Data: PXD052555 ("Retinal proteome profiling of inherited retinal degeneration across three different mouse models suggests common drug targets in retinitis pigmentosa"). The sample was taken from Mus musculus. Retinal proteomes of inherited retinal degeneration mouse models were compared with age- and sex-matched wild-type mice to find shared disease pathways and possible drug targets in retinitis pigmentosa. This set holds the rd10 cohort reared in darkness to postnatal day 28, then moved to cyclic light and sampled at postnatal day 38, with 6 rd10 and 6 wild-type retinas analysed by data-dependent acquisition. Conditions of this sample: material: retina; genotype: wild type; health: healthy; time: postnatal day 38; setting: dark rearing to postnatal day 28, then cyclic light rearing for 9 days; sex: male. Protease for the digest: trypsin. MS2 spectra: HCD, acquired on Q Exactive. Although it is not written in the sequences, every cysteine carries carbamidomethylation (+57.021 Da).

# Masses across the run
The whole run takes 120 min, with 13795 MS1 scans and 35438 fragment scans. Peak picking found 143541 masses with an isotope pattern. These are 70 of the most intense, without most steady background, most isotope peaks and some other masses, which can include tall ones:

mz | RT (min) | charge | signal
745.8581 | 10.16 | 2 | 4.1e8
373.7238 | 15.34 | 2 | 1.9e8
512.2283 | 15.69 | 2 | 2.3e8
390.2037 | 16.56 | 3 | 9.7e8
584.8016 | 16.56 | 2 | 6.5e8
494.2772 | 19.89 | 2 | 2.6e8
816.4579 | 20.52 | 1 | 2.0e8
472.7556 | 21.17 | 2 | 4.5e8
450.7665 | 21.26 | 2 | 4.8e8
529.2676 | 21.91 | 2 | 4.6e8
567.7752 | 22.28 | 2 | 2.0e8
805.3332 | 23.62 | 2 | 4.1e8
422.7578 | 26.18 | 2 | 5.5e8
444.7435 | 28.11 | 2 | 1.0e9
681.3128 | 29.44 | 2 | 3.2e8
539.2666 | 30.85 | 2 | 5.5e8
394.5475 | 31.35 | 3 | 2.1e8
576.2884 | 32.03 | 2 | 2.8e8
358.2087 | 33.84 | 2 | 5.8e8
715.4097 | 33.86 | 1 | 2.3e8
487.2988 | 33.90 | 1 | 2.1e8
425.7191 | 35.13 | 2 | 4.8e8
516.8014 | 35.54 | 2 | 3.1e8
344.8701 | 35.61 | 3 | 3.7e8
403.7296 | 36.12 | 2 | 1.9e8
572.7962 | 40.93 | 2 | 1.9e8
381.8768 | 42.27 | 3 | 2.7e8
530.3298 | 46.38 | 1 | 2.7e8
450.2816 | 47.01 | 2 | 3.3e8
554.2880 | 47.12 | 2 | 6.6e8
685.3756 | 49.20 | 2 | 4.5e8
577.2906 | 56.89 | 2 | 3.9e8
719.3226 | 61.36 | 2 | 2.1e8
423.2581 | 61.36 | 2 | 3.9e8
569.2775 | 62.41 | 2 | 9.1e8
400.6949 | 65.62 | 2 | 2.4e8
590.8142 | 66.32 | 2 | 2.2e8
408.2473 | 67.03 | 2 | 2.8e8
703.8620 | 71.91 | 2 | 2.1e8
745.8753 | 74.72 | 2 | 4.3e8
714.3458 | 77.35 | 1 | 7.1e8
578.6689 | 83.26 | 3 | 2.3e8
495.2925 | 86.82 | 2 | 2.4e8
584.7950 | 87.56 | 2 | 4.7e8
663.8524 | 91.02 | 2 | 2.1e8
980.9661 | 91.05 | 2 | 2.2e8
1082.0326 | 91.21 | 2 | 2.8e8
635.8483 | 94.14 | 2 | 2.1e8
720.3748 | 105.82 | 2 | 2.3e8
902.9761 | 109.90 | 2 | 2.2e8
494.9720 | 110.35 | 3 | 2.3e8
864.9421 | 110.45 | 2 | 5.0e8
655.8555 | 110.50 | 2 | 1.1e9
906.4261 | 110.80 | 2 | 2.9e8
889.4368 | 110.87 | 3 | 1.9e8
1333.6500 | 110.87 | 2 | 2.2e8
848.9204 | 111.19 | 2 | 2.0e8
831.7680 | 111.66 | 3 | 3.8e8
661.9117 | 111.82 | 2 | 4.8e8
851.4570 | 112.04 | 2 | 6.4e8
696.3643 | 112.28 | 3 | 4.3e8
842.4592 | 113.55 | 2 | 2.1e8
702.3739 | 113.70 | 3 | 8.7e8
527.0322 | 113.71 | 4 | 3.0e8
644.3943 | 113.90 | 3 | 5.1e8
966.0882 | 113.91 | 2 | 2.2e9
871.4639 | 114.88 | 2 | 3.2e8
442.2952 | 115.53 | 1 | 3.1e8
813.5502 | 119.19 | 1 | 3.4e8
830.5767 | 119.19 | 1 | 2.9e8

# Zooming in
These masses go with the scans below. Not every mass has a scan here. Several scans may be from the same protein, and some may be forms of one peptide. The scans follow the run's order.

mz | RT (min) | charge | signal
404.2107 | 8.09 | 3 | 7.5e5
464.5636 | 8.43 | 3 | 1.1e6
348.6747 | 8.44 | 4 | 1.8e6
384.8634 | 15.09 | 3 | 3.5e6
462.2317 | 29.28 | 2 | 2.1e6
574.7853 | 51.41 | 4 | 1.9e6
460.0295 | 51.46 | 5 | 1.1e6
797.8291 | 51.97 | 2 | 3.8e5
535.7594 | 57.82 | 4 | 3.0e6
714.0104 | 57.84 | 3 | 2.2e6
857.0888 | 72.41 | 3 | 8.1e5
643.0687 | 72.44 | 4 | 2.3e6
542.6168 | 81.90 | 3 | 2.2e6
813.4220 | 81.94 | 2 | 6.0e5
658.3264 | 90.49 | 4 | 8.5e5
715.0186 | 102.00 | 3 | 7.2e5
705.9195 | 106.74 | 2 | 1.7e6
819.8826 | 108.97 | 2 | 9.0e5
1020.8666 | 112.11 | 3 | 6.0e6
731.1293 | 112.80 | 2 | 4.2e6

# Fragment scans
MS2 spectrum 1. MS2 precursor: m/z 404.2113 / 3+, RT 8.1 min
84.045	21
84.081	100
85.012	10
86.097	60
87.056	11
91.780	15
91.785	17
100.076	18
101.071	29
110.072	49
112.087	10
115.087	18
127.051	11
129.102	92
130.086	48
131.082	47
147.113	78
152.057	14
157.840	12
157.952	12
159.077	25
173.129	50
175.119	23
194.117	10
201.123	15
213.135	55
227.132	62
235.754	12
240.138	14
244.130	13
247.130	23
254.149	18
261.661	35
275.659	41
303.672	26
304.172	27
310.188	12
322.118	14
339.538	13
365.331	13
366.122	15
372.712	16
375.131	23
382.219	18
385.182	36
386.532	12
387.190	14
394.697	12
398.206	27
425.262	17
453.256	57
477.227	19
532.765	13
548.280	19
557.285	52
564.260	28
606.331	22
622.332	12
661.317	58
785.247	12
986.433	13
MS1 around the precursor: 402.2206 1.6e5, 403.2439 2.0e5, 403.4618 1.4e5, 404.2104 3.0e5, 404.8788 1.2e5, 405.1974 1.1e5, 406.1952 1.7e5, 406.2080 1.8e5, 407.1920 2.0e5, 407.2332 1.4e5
Peptide: PQRAPPSSQDK - confident
Interpreted peaks:
y1	147.113
y4	477.227
y5	564.260
y6	661.317
y10²⁺	557.285
b3	382.219
b4	453.256
b4²⁺	227.132
b5²⁺	275.659
b10²⁺	532.765
y1-H2O	129.102
y1-NH3	130.086
y2-H2O	244.130
y10-H2O²⁺	548.280
a4	425.262
precursor-H2O³⁺	398.206
immonium Q-NH3	84.045
immonium K-NH3	84.081
immonium Q	101.071
immonium R-NH3	112.087

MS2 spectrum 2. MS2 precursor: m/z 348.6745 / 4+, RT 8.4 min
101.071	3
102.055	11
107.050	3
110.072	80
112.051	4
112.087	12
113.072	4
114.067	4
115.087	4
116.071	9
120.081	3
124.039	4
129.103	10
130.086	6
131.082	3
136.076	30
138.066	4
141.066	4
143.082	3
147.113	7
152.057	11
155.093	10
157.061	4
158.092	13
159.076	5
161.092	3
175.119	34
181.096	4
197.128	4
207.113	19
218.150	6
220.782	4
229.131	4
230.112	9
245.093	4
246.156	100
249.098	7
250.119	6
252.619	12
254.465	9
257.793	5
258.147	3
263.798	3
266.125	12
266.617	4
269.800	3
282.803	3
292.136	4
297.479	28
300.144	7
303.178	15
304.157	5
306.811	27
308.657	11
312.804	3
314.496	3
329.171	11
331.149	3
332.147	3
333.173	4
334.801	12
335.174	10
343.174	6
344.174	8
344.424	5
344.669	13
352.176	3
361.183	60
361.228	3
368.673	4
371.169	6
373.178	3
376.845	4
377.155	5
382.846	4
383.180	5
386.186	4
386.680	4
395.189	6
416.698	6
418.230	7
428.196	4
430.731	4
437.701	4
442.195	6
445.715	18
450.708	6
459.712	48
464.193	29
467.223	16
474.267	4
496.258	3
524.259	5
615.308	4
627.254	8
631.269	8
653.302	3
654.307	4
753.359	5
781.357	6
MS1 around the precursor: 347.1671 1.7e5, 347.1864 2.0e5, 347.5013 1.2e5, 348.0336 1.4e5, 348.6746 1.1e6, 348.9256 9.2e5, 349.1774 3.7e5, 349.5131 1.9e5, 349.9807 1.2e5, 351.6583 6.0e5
Peptide: HQEHRTEIDAR - confident
Interpreted peaks:
y1	175.119
y2	246.156
y3	361.183
y3²⁺	181.096
y4	474.267
y7²⁺	430.731
y8³⁺	333.173
b2	266.125
b4²⁺	266.617
b5²⁺	344.669
b5³⁺	230.112
b6²⁺	395.189
b6³⁺	263.798
b7²⁺	459.712
b7³⁺	306.811
b9³⁺	382.846
y1-NH3	158.092
y2-NH3	229.131
y3-H2O	343.174
b2-NH3	249.098
b3-H2O	377.155
b6-H2O²⁺	386.186
b6-NH3²⁺	386.680
b7-H2O²⁺	450.708
precursor-H2O⁴⁺	344.174
internal-EHRT	524.259
immonium Q	101.071
immonium E	102.055
immonium H	110.072
immonium R-NH3	112.087
precursor-H2O⁴⁺ M+1	344.424
b9³⁺ M+1	383.180

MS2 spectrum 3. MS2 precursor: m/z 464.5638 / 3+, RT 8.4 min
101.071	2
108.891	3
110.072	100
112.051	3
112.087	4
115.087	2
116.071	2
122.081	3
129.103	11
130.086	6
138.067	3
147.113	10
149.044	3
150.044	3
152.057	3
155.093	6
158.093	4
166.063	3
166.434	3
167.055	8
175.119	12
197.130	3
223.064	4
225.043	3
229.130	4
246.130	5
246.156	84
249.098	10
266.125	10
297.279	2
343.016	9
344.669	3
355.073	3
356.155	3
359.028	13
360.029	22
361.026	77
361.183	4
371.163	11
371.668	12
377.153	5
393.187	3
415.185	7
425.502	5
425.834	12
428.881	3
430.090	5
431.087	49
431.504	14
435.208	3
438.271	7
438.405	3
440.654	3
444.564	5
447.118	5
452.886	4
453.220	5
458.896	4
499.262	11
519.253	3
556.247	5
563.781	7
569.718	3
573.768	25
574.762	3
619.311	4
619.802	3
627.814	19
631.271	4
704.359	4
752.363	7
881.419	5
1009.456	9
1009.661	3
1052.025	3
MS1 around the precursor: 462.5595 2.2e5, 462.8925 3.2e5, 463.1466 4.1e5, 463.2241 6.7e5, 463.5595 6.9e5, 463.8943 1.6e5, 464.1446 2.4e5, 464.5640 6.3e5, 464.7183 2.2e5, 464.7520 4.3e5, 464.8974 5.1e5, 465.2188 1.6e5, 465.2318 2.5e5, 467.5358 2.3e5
Same neutral mass as scan 2, in a different charge state and at about the same time. The peaks in common include scan 2's b2, b5²⁺, y1, y2 and y3.
Peptide: HQEHRTEIDAR - confident
Interpreted peaks:
y1	175.119
y2	246.156
y3	361.183
y6	704.359
y8²⁺	499.262
y9²⁺	563.781
y10²⁺	627.814
b2	266.125
b5²⁺	344.669
b9²⁺	573.768
y1-NH3	158.093
y2-NH3	229.130
b2-NH3	249.098
b3-H2O	377.153
immonium Q	101.071
immonium H	110.072
immonium R-NH3	112.087

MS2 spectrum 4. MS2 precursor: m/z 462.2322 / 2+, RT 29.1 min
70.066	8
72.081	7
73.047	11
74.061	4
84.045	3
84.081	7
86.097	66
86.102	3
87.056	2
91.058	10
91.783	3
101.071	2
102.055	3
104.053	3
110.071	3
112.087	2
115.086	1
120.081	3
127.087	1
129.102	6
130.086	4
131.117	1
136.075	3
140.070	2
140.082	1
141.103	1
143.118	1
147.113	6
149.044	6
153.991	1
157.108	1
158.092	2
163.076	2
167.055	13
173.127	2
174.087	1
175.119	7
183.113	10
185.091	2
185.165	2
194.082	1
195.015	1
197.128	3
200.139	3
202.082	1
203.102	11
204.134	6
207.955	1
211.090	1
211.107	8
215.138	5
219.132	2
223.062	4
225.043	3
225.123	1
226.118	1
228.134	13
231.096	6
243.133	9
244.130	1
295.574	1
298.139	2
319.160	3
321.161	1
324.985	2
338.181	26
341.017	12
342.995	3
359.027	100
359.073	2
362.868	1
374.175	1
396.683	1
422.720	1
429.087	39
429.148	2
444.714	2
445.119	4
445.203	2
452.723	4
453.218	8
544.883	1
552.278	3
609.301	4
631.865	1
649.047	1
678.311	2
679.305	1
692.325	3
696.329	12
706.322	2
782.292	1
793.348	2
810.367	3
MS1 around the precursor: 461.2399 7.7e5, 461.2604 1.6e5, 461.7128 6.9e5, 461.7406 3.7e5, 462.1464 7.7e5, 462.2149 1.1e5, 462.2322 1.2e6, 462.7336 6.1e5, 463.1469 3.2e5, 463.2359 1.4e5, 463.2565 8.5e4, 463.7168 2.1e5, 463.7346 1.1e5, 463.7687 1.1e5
Peptide: LNSGVDYR - confident
Interpreted peaks:
y1	175.119
y2	338.181
y4	552.278
y5	609.301
y6	696.329
y7	810.367
b2	228.134
y1-H2O	157.108
y1-NH3	158.092
y6-H2O	678.311
y6-NH3	679.305
y7-NH3	793.348
y7-H2O²⁺	396.683
b2-NH3	211.107
b3-NH3	298.139
a2	200.139
internal-SGV-H2O	226.118
internal-SGV	244.130
immonium V	72.081
immonium L/I	86.097
immonium N	87.056
immonium R-NH3	112.087
immonium Y	136.075

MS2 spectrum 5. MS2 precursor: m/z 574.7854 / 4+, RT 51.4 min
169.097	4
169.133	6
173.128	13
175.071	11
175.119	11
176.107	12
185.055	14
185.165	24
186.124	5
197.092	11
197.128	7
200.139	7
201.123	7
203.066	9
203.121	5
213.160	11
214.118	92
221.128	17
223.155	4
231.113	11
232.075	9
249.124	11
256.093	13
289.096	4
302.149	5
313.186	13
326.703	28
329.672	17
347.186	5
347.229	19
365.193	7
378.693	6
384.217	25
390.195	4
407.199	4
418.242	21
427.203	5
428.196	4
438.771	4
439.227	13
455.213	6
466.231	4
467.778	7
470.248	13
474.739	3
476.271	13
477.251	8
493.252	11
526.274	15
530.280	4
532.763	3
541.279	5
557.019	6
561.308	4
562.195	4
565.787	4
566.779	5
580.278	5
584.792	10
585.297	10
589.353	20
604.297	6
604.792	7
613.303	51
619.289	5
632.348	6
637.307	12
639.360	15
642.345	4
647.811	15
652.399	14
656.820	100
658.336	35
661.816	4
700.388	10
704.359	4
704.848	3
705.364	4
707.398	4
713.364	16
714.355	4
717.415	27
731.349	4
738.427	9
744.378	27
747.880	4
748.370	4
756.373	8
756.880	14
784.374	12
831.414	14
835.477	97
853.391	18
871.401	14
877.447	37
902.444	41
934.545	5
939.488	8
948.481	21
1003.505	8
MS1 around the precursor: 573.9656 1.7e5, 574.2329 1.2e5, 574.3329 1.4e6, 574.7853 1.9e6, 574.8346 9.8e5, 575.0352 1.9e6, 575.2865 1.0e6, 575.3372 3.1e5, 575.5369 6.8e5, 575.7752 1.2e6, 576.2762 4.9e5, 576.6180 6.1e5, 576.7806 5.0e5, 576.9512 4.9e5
Peptide: NLHQSGFSLSGSQADDHIARR - confident
Interpreted peaks:
y1	175.119
y5	652.399
y5²⁺	326.703
y6²⁺	384.217
y8²⁺	477.251
y9²⁺	541.279
y10²⁺	584.792
y10³⁺	390.195
y11²⁺	613.303
y12²⁺	656.820
y13²⁺	713.364
y14²⁺	756.880
y17²⁺	902.444
b3	365.193
b4	493.252
b5	580.278
b6	637.307
b7	784.374
b8	871.401
y9-NH3²⁺	532.763
y11-H2O²⁺	604.297
y11-NH3²⁺	604.792
y12-H2O²⁺	647.811
y13-H2O²⁺	704.359
y13-NH3²⁺	704.848
y14-H2O²⁺	747.880
y14-NH3²⁺	748.370
b3-H2O	347.186
b6-H2O	619.289
b8-H2O	853.391
b8-H2O²⁺	427.203
a2	200.139
a7	756.373
y10²⁺ M+1	585.297
Likely co-fragmented peptide: VNVPVIGGHAGK (2+, m/z 574.33): b2 214.118, b3 313.186, y6 526.274, y7 639.360, y8 738.427, y9 835.477, y10 934.545

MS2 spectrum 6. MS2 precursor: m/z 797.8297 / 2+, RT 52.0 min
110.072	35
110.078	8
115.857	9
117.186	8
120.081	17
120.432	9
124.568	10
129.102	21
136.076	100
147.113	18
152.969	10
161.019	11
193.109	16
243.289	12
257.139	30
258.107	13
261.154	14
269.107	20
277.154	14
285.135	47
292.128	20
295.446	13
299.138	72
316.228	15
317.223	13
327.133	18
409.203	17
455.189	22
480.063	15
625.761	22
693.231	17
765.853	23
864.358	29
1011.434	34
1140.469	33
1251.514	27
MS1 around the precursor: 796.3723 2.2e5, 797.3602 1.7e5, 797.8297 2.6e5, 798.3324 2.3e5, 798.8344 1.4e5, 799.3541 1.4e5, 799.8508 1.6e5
Peptide: YYQEFEDTEENK - confident
Interpreted peaks:
y1	147.113
y2	261.154
y7	864.358
y8	1011.434
y9	1140.469
b2	327.133
b3	455.189
y1-H2O	129.102
y10-NH3	1251.514
y10-H2O²⁺	625.761
a2	299.138
internal-QE	258.107
internal-YQ	292.128
immonium F	120.081
immonium Y	136.076

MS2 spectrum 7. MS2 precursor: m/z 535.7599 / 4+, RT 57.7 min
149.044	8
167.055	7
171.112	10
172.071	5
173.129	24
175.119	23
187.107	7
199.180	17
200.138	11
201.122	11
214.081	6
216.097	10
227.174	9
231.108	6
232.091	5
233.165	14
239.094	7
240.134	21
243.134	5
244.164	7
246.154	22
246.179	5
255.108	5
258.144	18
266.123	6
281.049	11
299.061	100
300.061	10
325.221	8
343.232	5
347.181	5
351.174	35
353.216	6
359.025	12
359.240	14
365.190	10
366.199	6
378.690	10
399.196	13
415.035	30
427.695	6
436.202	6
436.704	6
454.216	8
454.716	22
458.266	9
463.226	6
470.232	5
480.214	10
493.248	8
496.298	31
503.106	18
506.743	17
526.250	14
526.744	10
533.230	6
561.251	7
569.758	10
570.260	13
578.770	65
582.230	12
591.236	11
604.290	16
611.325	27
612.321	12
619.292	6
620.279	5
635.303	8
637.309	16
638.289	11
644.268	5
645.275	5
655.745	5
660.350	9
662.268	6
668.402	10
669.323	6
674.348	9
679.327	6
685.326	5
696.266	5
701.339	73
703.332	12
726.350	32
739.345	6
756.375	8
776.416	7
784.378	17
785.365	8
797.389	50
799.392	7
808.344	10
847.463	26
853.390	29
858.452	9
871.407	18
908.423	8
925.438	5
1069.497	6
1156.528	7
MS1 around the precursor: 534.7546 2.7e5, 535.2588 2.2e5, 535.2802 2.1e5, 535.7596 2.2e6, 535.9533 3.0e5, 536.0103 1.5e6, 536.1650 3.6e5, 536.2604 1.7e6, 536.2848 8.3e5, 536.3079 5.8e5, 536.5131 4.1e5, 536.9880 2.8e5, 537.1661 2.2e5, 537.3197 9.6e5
Compared with scan 5, the neutral mass is about 156.10 Da lighter. The peaks in common include that scan's b3, b4, b6, b7, b8 and y1. Moved by the same mass, divided by the ion's charge: scan 5's y5 to 496.298 (y4 here), y8²⁺ to 399.196 (y7²⁺ here), y9²⁺ to 463.226 (y8²⁺ here), y10²⁺ to 506.743 (y9²⁺ here), y12²⁺ to 578.770 (y11²⁺ here).
Peptide: NLHQSGFSLSGSQADDHIAR - confident
Interpreted peaks:
y1	175.119
y2	246.154
y3	359.240
y4	496.298
y5	611.325
y6	726.350
y7	797.389
y7²⁺	399.196
y8	925.438
y8²⁺	463.226
y9²⁺	506.743
y10	1069.497
y11	1156.528
y11²⁺	578.770
y12²⁺	635.303
y18³⁺	638.289
b3	365.190
b4	493.248
b6	637.309
b7	784.378
b8	871.407
b8²⁺	436.202
y8-NH3	908.423
y8-H2O²⁺	454.216
y8-NH3²⁺	454.716
y10-H2O²⁺	526.250
y10-NH3²⁺	526.744
y11-H2O²⁺	569.758
y11-NH3²⁺	570.260
b3-H2O	347.181
b6-H2O	619.292
b6-NH3	620.279
b8-H2O	853.390
b8-NH3²⁺	427.695
a2	200.138
a7	756.375
internal-SL-CO	173.129
internal-SL	201.122
internal-SGS-H2O	214.081
internal-QS	216.097
internal-SGS	232.091
internal-LSG-H2O	240.134
internal-LSG	258.144
internal-HQ	266.123

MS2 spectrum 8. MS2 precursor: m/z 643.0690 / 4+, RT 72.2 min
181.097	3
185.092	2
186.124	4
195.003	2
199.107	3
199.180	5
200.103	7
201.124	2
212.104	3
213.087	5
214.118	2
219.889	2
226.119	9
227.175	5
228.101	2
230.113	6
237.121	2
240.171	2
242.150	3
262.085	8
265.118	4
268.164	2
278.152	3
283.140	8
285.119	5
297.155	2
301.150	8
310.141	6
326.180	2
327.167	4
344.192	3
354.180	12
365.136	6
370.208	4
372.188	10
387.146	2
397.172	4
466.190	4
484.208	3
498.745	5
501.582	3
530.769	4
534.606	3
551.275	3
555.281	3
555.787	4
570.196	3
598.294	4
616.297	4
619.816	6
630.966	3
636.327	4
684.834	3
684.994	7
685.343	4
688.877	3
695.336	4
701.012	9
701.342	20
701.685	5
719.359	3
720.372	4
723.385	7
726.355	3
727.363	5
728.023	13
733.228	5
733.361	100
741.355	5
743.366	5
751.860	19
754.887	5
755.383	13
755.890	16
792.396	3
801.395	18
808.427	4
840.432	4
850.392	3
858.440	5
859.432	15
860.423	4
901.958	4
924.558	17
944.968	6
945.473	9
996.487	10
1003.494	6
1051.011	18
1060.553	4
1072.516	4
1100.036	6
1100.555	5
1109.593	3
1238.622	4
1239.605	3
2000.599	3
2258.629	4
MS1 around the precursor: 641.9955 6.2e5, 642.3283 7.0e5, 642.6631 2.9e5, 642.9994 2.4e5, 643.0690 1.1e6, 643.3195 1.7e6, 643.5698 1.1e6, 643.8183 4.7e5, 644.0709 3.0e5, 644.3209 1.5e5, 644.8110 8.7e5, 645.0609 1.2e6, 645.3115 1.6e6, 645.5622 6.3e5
Peptide: ATAGAPPDSSLVTYELHSRPEQDK - confident
Interpreted peaks:
y5	616.297
y7	859.432
y8	996.487
y8²⁺	498.745
y9²⁺	555.281
y10	1238.622
y10²⁺	619.816
y11²⁺	701.342
y12²⁺	751.860
y12³⁺	501.582
y13²⁺	801.395
y13³⁺	534.606
y16²⁺	944.968
y18²⁺	1051.011
y18³⁺	701.012
y19³⁺	733.361
b4	301.150
b5	372.188
b21³⁺	727.363
y5-H2O	598.294
y6-NH3	755.383
y12-NH3²⁺	743.366
y13-H2O²⁺	792.396
b3-H2O	226.119
b4-H2O	283.140
b5-H2O	354.180
a5	344.192
internal-PD-CO	185.092
internal-AGA	200.103
internal-SL	201.124
internal-TAG-H2O	212.104
internal-PD	213.087
internal-TAG	230.113
internal-TY	265.118
internal-AGAP	297.155
internal-PPD	310.141
internal-PPDS	397.172
internal-PPDSS	484.208
y9²⁺ M+1	555.787
y16²⁺ M+1	945.473

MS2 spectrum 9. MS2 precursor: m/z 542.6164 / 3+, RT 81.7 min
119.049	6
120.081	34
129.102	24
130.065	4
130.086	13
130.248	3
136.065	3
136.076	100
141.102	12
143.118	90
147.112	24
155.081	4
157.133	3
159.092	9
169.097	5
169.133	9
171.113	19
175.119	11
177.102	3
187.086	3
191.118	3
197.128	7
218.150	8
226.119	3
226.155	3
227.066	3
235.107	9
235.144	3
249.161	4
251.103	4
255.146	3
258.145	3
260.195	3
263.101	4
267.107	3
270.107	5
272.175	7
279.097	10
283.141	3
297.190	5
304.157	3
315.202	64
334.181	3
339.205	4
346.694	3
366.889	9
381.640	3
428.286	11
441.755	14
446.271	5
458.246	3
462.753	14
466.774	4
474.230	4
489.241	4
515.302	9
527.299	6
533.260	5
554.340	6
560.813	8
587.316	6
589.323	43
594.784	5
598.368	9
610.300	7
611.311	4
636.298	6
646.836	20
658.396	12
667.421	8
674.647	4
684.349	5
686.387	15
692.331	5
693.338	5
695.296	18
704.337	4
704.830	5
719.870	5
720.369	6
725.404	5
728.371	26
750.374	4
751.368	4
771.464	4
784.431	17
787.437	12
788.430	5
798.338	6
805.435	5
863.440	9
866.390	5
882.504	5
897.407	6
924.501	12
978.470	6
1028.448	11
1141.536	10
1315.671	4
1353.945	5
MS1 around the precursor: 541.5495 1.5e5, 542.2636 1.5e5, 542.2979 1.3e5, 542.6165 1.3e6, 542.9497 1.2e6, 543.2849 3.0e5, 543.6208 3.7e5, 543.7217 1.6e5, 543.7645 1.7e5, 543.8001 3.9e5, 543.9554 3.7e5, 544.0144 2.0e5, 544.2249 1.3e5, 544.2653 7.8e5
Peptide: GLYDGPVHEVMLPAK - confident
Interpreted peaks:
y1	147.112
y2	218.150
y3	315.202
y4	428.286
y6	658.396
y7	787.437
y8	924.501
y8²⁺	462.753
y10²⁺	560.813
y11²⁺	589.323
y12²⁺	646.836
y13²⁺	728.371
b2	171.113
y1-H2O	129.102
y1-NH3	130.086
y3-H2O	297.190
a2	143.118
internal-PA-CO	141.102
internal-GP	155.081
internal-PA	169.097
internal-PV-CO	169.133
internal-PV	197.128
internal-YD-CO	251.103
internal-HE	267.107
internal-DGP	270.107
internal-YD	279.097
internal-PVHEVM	693.338
immonium Y	136.076

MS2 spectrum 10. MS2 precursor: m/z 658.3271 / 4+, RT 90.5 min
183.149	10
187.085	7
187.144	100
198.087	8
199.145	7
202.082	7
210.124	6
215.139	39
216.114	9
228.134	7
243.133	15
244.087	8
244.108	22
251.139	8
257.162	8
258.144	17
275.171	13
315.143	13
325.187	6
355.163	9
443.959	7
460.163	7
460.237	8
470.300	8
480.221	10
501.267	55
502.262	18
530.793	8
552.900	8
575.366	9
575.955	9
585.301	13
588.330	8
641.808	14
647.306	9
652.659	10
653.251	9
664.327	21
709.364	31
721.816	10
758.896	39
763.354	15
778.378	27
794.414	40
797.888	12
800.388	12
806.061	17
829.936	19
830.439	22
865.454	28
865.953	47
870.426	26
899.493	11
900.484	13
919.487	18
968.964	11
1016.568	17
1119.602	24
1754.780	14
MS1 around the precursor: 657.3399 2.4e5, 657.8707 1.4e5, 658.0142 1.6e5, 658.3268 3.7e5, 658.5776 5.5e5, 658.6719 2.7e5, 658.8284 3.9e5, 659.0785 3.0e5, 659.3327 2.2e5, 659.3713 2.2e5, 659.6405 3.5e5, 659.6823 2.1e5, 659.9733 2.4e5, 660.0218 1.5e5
Peptide: TLAGDVHIVRGDFDENLNYPEQK - probable
Interpreted peaks:
y2	275.171
y4	501.267
y4²⁺	251.139
y5	664.327
y6	778.378
y16²⁺	968.964
y19³⁺	763.354
y21³⁺	806.061
b2	215.139
b16²⁺	870.426
y2-H2O	257.162
y2-NH3	258.144
y5-NH3	647.306
b4-H2O	325.187
a2	187.144
internal-PEQ	355.163

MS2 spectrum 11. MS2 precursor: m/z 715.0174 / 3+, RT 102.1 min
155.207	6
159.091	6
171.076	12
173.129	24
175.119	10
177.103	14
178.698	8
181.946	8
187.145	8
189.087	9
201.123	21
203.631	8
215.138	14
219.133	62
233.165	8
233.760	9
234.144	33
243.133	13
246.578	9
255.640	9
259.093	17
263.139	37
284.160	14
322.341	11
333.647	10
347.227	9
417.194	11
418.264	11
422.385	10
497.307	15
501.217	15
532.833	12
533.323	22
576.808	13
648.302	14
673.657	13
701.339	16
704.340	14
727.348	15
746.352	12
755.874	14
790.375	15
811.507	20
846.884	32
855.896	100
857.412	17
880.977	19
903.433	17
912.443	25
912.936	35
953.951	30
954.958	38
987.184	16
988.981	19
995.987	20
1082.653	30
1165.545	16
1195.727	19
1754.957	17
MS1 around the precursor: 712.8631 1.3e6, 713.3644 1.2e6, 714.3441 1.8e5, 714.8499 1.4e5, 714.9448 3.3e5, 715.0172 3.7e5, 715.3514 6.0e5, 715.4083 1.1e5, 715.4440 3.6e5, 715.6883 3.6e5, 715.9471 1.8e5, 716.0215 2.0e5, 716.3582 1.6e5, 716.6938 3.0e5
Peptide: EELEEEHRIELTSDLTSL - probable
Interpreted peaks:
y2	219.133
b2	259.093
b4	501.217
b9	1165.545
b11²⁺	704.340
b14²⁺	855.896
b15²⁺	912.443
y2-H2O	201.123
b12-NH3²⁺	746.352
b14-H2O²⁺	846.884
b15-H2O²⁺	903.433
b16-H2O²⁺	953.951
internal-LTSD	417.194

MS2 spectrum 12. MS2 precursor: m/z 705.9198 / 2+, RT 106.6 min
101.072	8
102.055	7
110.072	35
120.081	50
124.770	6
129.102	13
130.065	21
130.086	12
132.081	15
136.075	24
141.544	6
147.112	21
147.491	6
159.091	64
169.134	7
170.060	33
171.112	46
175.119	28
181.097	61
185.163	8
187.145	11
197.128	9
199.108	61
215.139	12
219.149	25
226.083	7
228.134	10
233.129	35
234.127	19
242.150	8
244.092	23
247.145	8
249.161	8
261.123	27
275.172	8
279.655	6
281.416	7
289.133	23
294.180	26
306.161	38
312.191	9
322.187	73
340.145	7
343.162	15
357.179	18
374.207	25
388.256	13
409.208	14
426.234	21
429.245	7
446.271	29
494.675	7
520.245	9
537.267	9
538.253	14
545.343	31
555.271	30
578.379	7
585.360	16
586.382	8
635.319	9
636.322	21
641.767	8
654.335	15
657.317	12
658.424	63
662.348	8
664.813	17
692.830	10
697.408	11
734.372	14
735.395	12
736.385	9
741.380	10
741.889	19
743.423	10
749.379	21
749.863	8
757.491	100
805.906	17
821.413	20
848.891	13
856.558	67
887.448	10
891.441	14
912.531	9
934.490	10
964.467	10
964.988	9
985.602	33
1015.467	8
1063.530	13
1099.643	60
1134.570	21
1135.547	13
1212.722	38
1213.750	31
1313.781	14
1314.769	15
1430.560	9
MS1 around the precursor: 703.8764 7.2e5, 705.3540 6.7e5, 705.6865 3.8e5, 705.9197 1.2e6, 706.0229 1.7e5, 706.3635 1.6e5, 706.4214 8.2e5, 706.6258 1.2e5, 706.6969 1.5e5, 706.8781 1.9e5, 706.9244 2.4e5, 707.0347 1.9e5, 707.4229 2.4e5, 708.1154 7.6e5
Peptide: PTLNEVVIVSAIR - confident
Interpreted peaks:
y1	175.119
y4	446.271
y5	545.343
y6	658.424
y7	757.491
y8	856.558
y9	985.602
y10	1099.643
y11	1212.722
y12	1313.781
b2	199.108
b3	312.191
b4	426.234
b5	555.271
y4-NH3	429.245
b2-H2O	181.097
b3-H2O	294.180
b4-NH3	409.208
b5-H2O	537.267
b5-NH3	538.253
b7-H2O	735.395
b7-NH3	736.385
a2	171.112
precursor-NH3²⁺	697.408
internal-TL-CO	187.145
internal-TL-H2O	197.128
internal-TL	215.139
internal-NE-H2O	226.083
internal-LN	228.134
internal-NE	244.092
internal-NEV	343.162
internal-LNE	357.179
immonium E	102.055

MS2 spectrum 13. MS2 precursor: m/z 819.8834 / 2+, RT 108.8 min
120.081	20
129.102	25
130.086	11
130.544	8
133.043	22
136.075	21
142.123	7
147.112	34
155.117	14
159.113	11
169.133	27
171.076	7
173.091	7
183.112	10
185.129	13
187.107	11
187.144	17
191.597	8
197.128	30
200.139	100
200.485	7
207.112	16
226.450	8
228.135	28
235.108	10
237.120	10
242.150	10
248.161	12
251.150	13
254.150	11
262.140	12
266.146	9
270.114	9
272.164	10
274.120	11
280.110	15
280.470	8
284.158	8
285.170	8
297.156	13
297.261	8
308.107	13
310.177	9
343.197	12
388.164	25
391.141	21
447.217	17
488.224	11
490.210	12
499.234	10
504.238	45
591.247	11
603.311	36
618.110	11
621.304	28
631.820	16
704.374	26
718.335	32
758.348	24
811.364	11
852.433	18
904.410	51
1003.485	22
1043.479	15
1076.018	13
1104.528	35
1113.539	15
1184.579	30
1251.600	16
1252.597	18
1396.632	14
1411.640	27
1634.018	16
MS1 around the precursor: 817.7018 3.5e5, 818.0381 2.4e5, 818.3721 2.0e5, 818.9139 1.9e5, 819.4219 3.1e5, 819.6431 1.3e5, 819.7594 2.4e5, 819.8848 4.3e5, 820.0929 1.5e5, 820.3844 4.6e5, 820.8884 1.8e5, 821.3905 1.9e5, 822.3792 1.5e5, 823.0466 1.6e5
Peptide: NICFTVWDVGGQDK - confident
Interpreted peaks:
y1	147.112
y2	262.140
y4	447.217
y5	504.238
y6	603.311
y7	718.335
y8	904.410
y9	1003.485
y10	1104.528
y11	1251.600
y12	1411.640
b2	228.135
b3	388.164
y1-H2O	129.102
y1-NH3	130.086
a2	200.139
precursor-NH3²⁺	811.364
internal-IC	274.120
internal-CF-CO	280.110
internal-CF	308.107
immonium F	120.081
immonium C(cam)	133.043
y11 M+1	1252.597

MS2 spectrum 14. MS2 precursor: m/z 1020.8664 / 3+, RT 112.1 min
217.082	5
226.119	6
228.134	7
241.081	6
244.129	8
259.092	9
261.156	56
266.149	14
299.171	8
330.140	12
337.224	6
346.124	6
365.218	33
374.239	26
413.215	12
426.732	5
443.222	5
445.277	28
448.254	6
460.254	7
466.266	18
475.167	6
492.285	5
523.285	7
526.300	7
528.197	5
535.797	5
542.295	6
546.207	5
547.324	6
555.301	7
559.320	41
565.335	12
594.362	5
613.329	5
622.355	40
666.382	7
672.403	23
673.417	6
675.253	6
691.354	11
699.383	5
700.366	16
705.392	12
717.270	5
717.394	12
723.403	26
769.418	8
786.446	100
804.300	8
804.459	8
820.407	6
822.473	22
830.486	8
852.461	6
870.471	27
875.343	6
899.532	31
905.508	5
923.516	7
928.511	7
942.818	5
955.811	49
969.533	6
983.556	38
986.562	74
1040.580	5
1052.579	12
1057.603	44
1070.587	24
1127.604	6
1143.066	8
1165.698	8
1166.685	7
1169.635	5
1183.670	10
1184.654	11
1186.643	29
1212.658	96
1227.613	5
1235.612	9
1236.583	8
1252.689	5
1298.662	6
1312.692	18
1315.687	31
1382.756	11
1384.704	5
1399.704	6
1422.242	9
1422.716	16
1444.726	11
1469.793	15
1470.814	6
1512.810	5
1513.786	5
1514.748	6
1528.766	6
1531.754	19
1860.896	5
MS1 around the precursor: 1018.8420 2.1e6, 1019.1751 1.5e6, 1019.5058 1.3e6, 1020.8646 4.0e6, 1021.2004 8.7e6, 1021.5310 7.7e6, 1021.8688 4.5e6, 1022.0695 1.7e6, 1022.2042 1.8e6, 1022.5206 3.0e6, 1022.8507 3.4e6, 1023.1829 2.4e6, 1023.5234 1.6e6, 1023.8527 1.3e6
Peptide: unidentified

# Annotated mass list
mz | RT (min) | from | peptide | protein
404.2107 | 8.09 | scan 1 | PQRAPPSSQDK | Paip1
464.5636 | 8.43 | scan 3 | HQEHRTEIDAR | Sptan1
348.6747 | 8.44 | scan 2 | HQEHRTEIDAR | Sptan1
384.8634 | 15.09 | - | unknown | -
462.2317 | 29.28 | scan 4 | LNSGVDYR | Lsm6
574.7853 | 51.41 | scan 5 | NLHQSGFSLSGSQADDHIARR | Dpysl4
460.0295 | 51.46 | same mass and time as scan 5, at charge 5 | NLHQSGFSLSGSQADDHIARR | Dpysl4
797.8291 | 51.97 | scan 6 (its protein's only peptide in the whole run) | YYQEFEDTEENK | Arl2bp (rests on one peptide)
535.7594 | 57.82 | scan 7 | NLHQSGFSLSGSQADDHIAR | Dpysl4
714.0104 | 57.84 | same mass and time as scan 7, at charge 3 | NLHQSGFSLSGSQADDHIAR | Dpysl4
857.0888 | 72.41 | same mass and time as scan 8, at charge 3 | ATAGAPPDSSLVTYELHSRPEQDK | Dctn2
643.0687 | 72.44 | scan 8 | ATAGAPPDSSLVTYELHSRPEQDK | Dctn2
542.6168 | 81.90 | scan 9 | GLYDGPVHEVMLPAK | Dpysl4
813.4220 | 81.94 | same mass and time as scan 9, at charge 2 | GLYDGPVHEVMLPAK | Dpysl4
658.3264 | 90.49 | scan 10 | TLAGDVHIVRGDFDENLNYPEQK | Vps29
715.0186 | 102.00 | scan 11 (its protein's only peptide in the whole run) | EELEEEHRIELTSDLTSL | Mxra7 (rests on one peptide)
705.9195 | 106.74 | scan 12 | PTLNEVVIVSAIR | Acat1
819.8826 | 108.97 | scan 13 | NICFTVWDVGGQDK | Arf5 (or a close relative)
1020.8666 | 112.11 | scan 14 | unknown | -
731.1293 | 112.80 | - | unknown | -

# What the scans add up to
- Scans 5, 7 and 9: 3 peptides of Dihydropyrimidinase-related protein 4 (Dpysl4, O35098). These scans cover residues 497-511 and 533-553 of its 572 residues.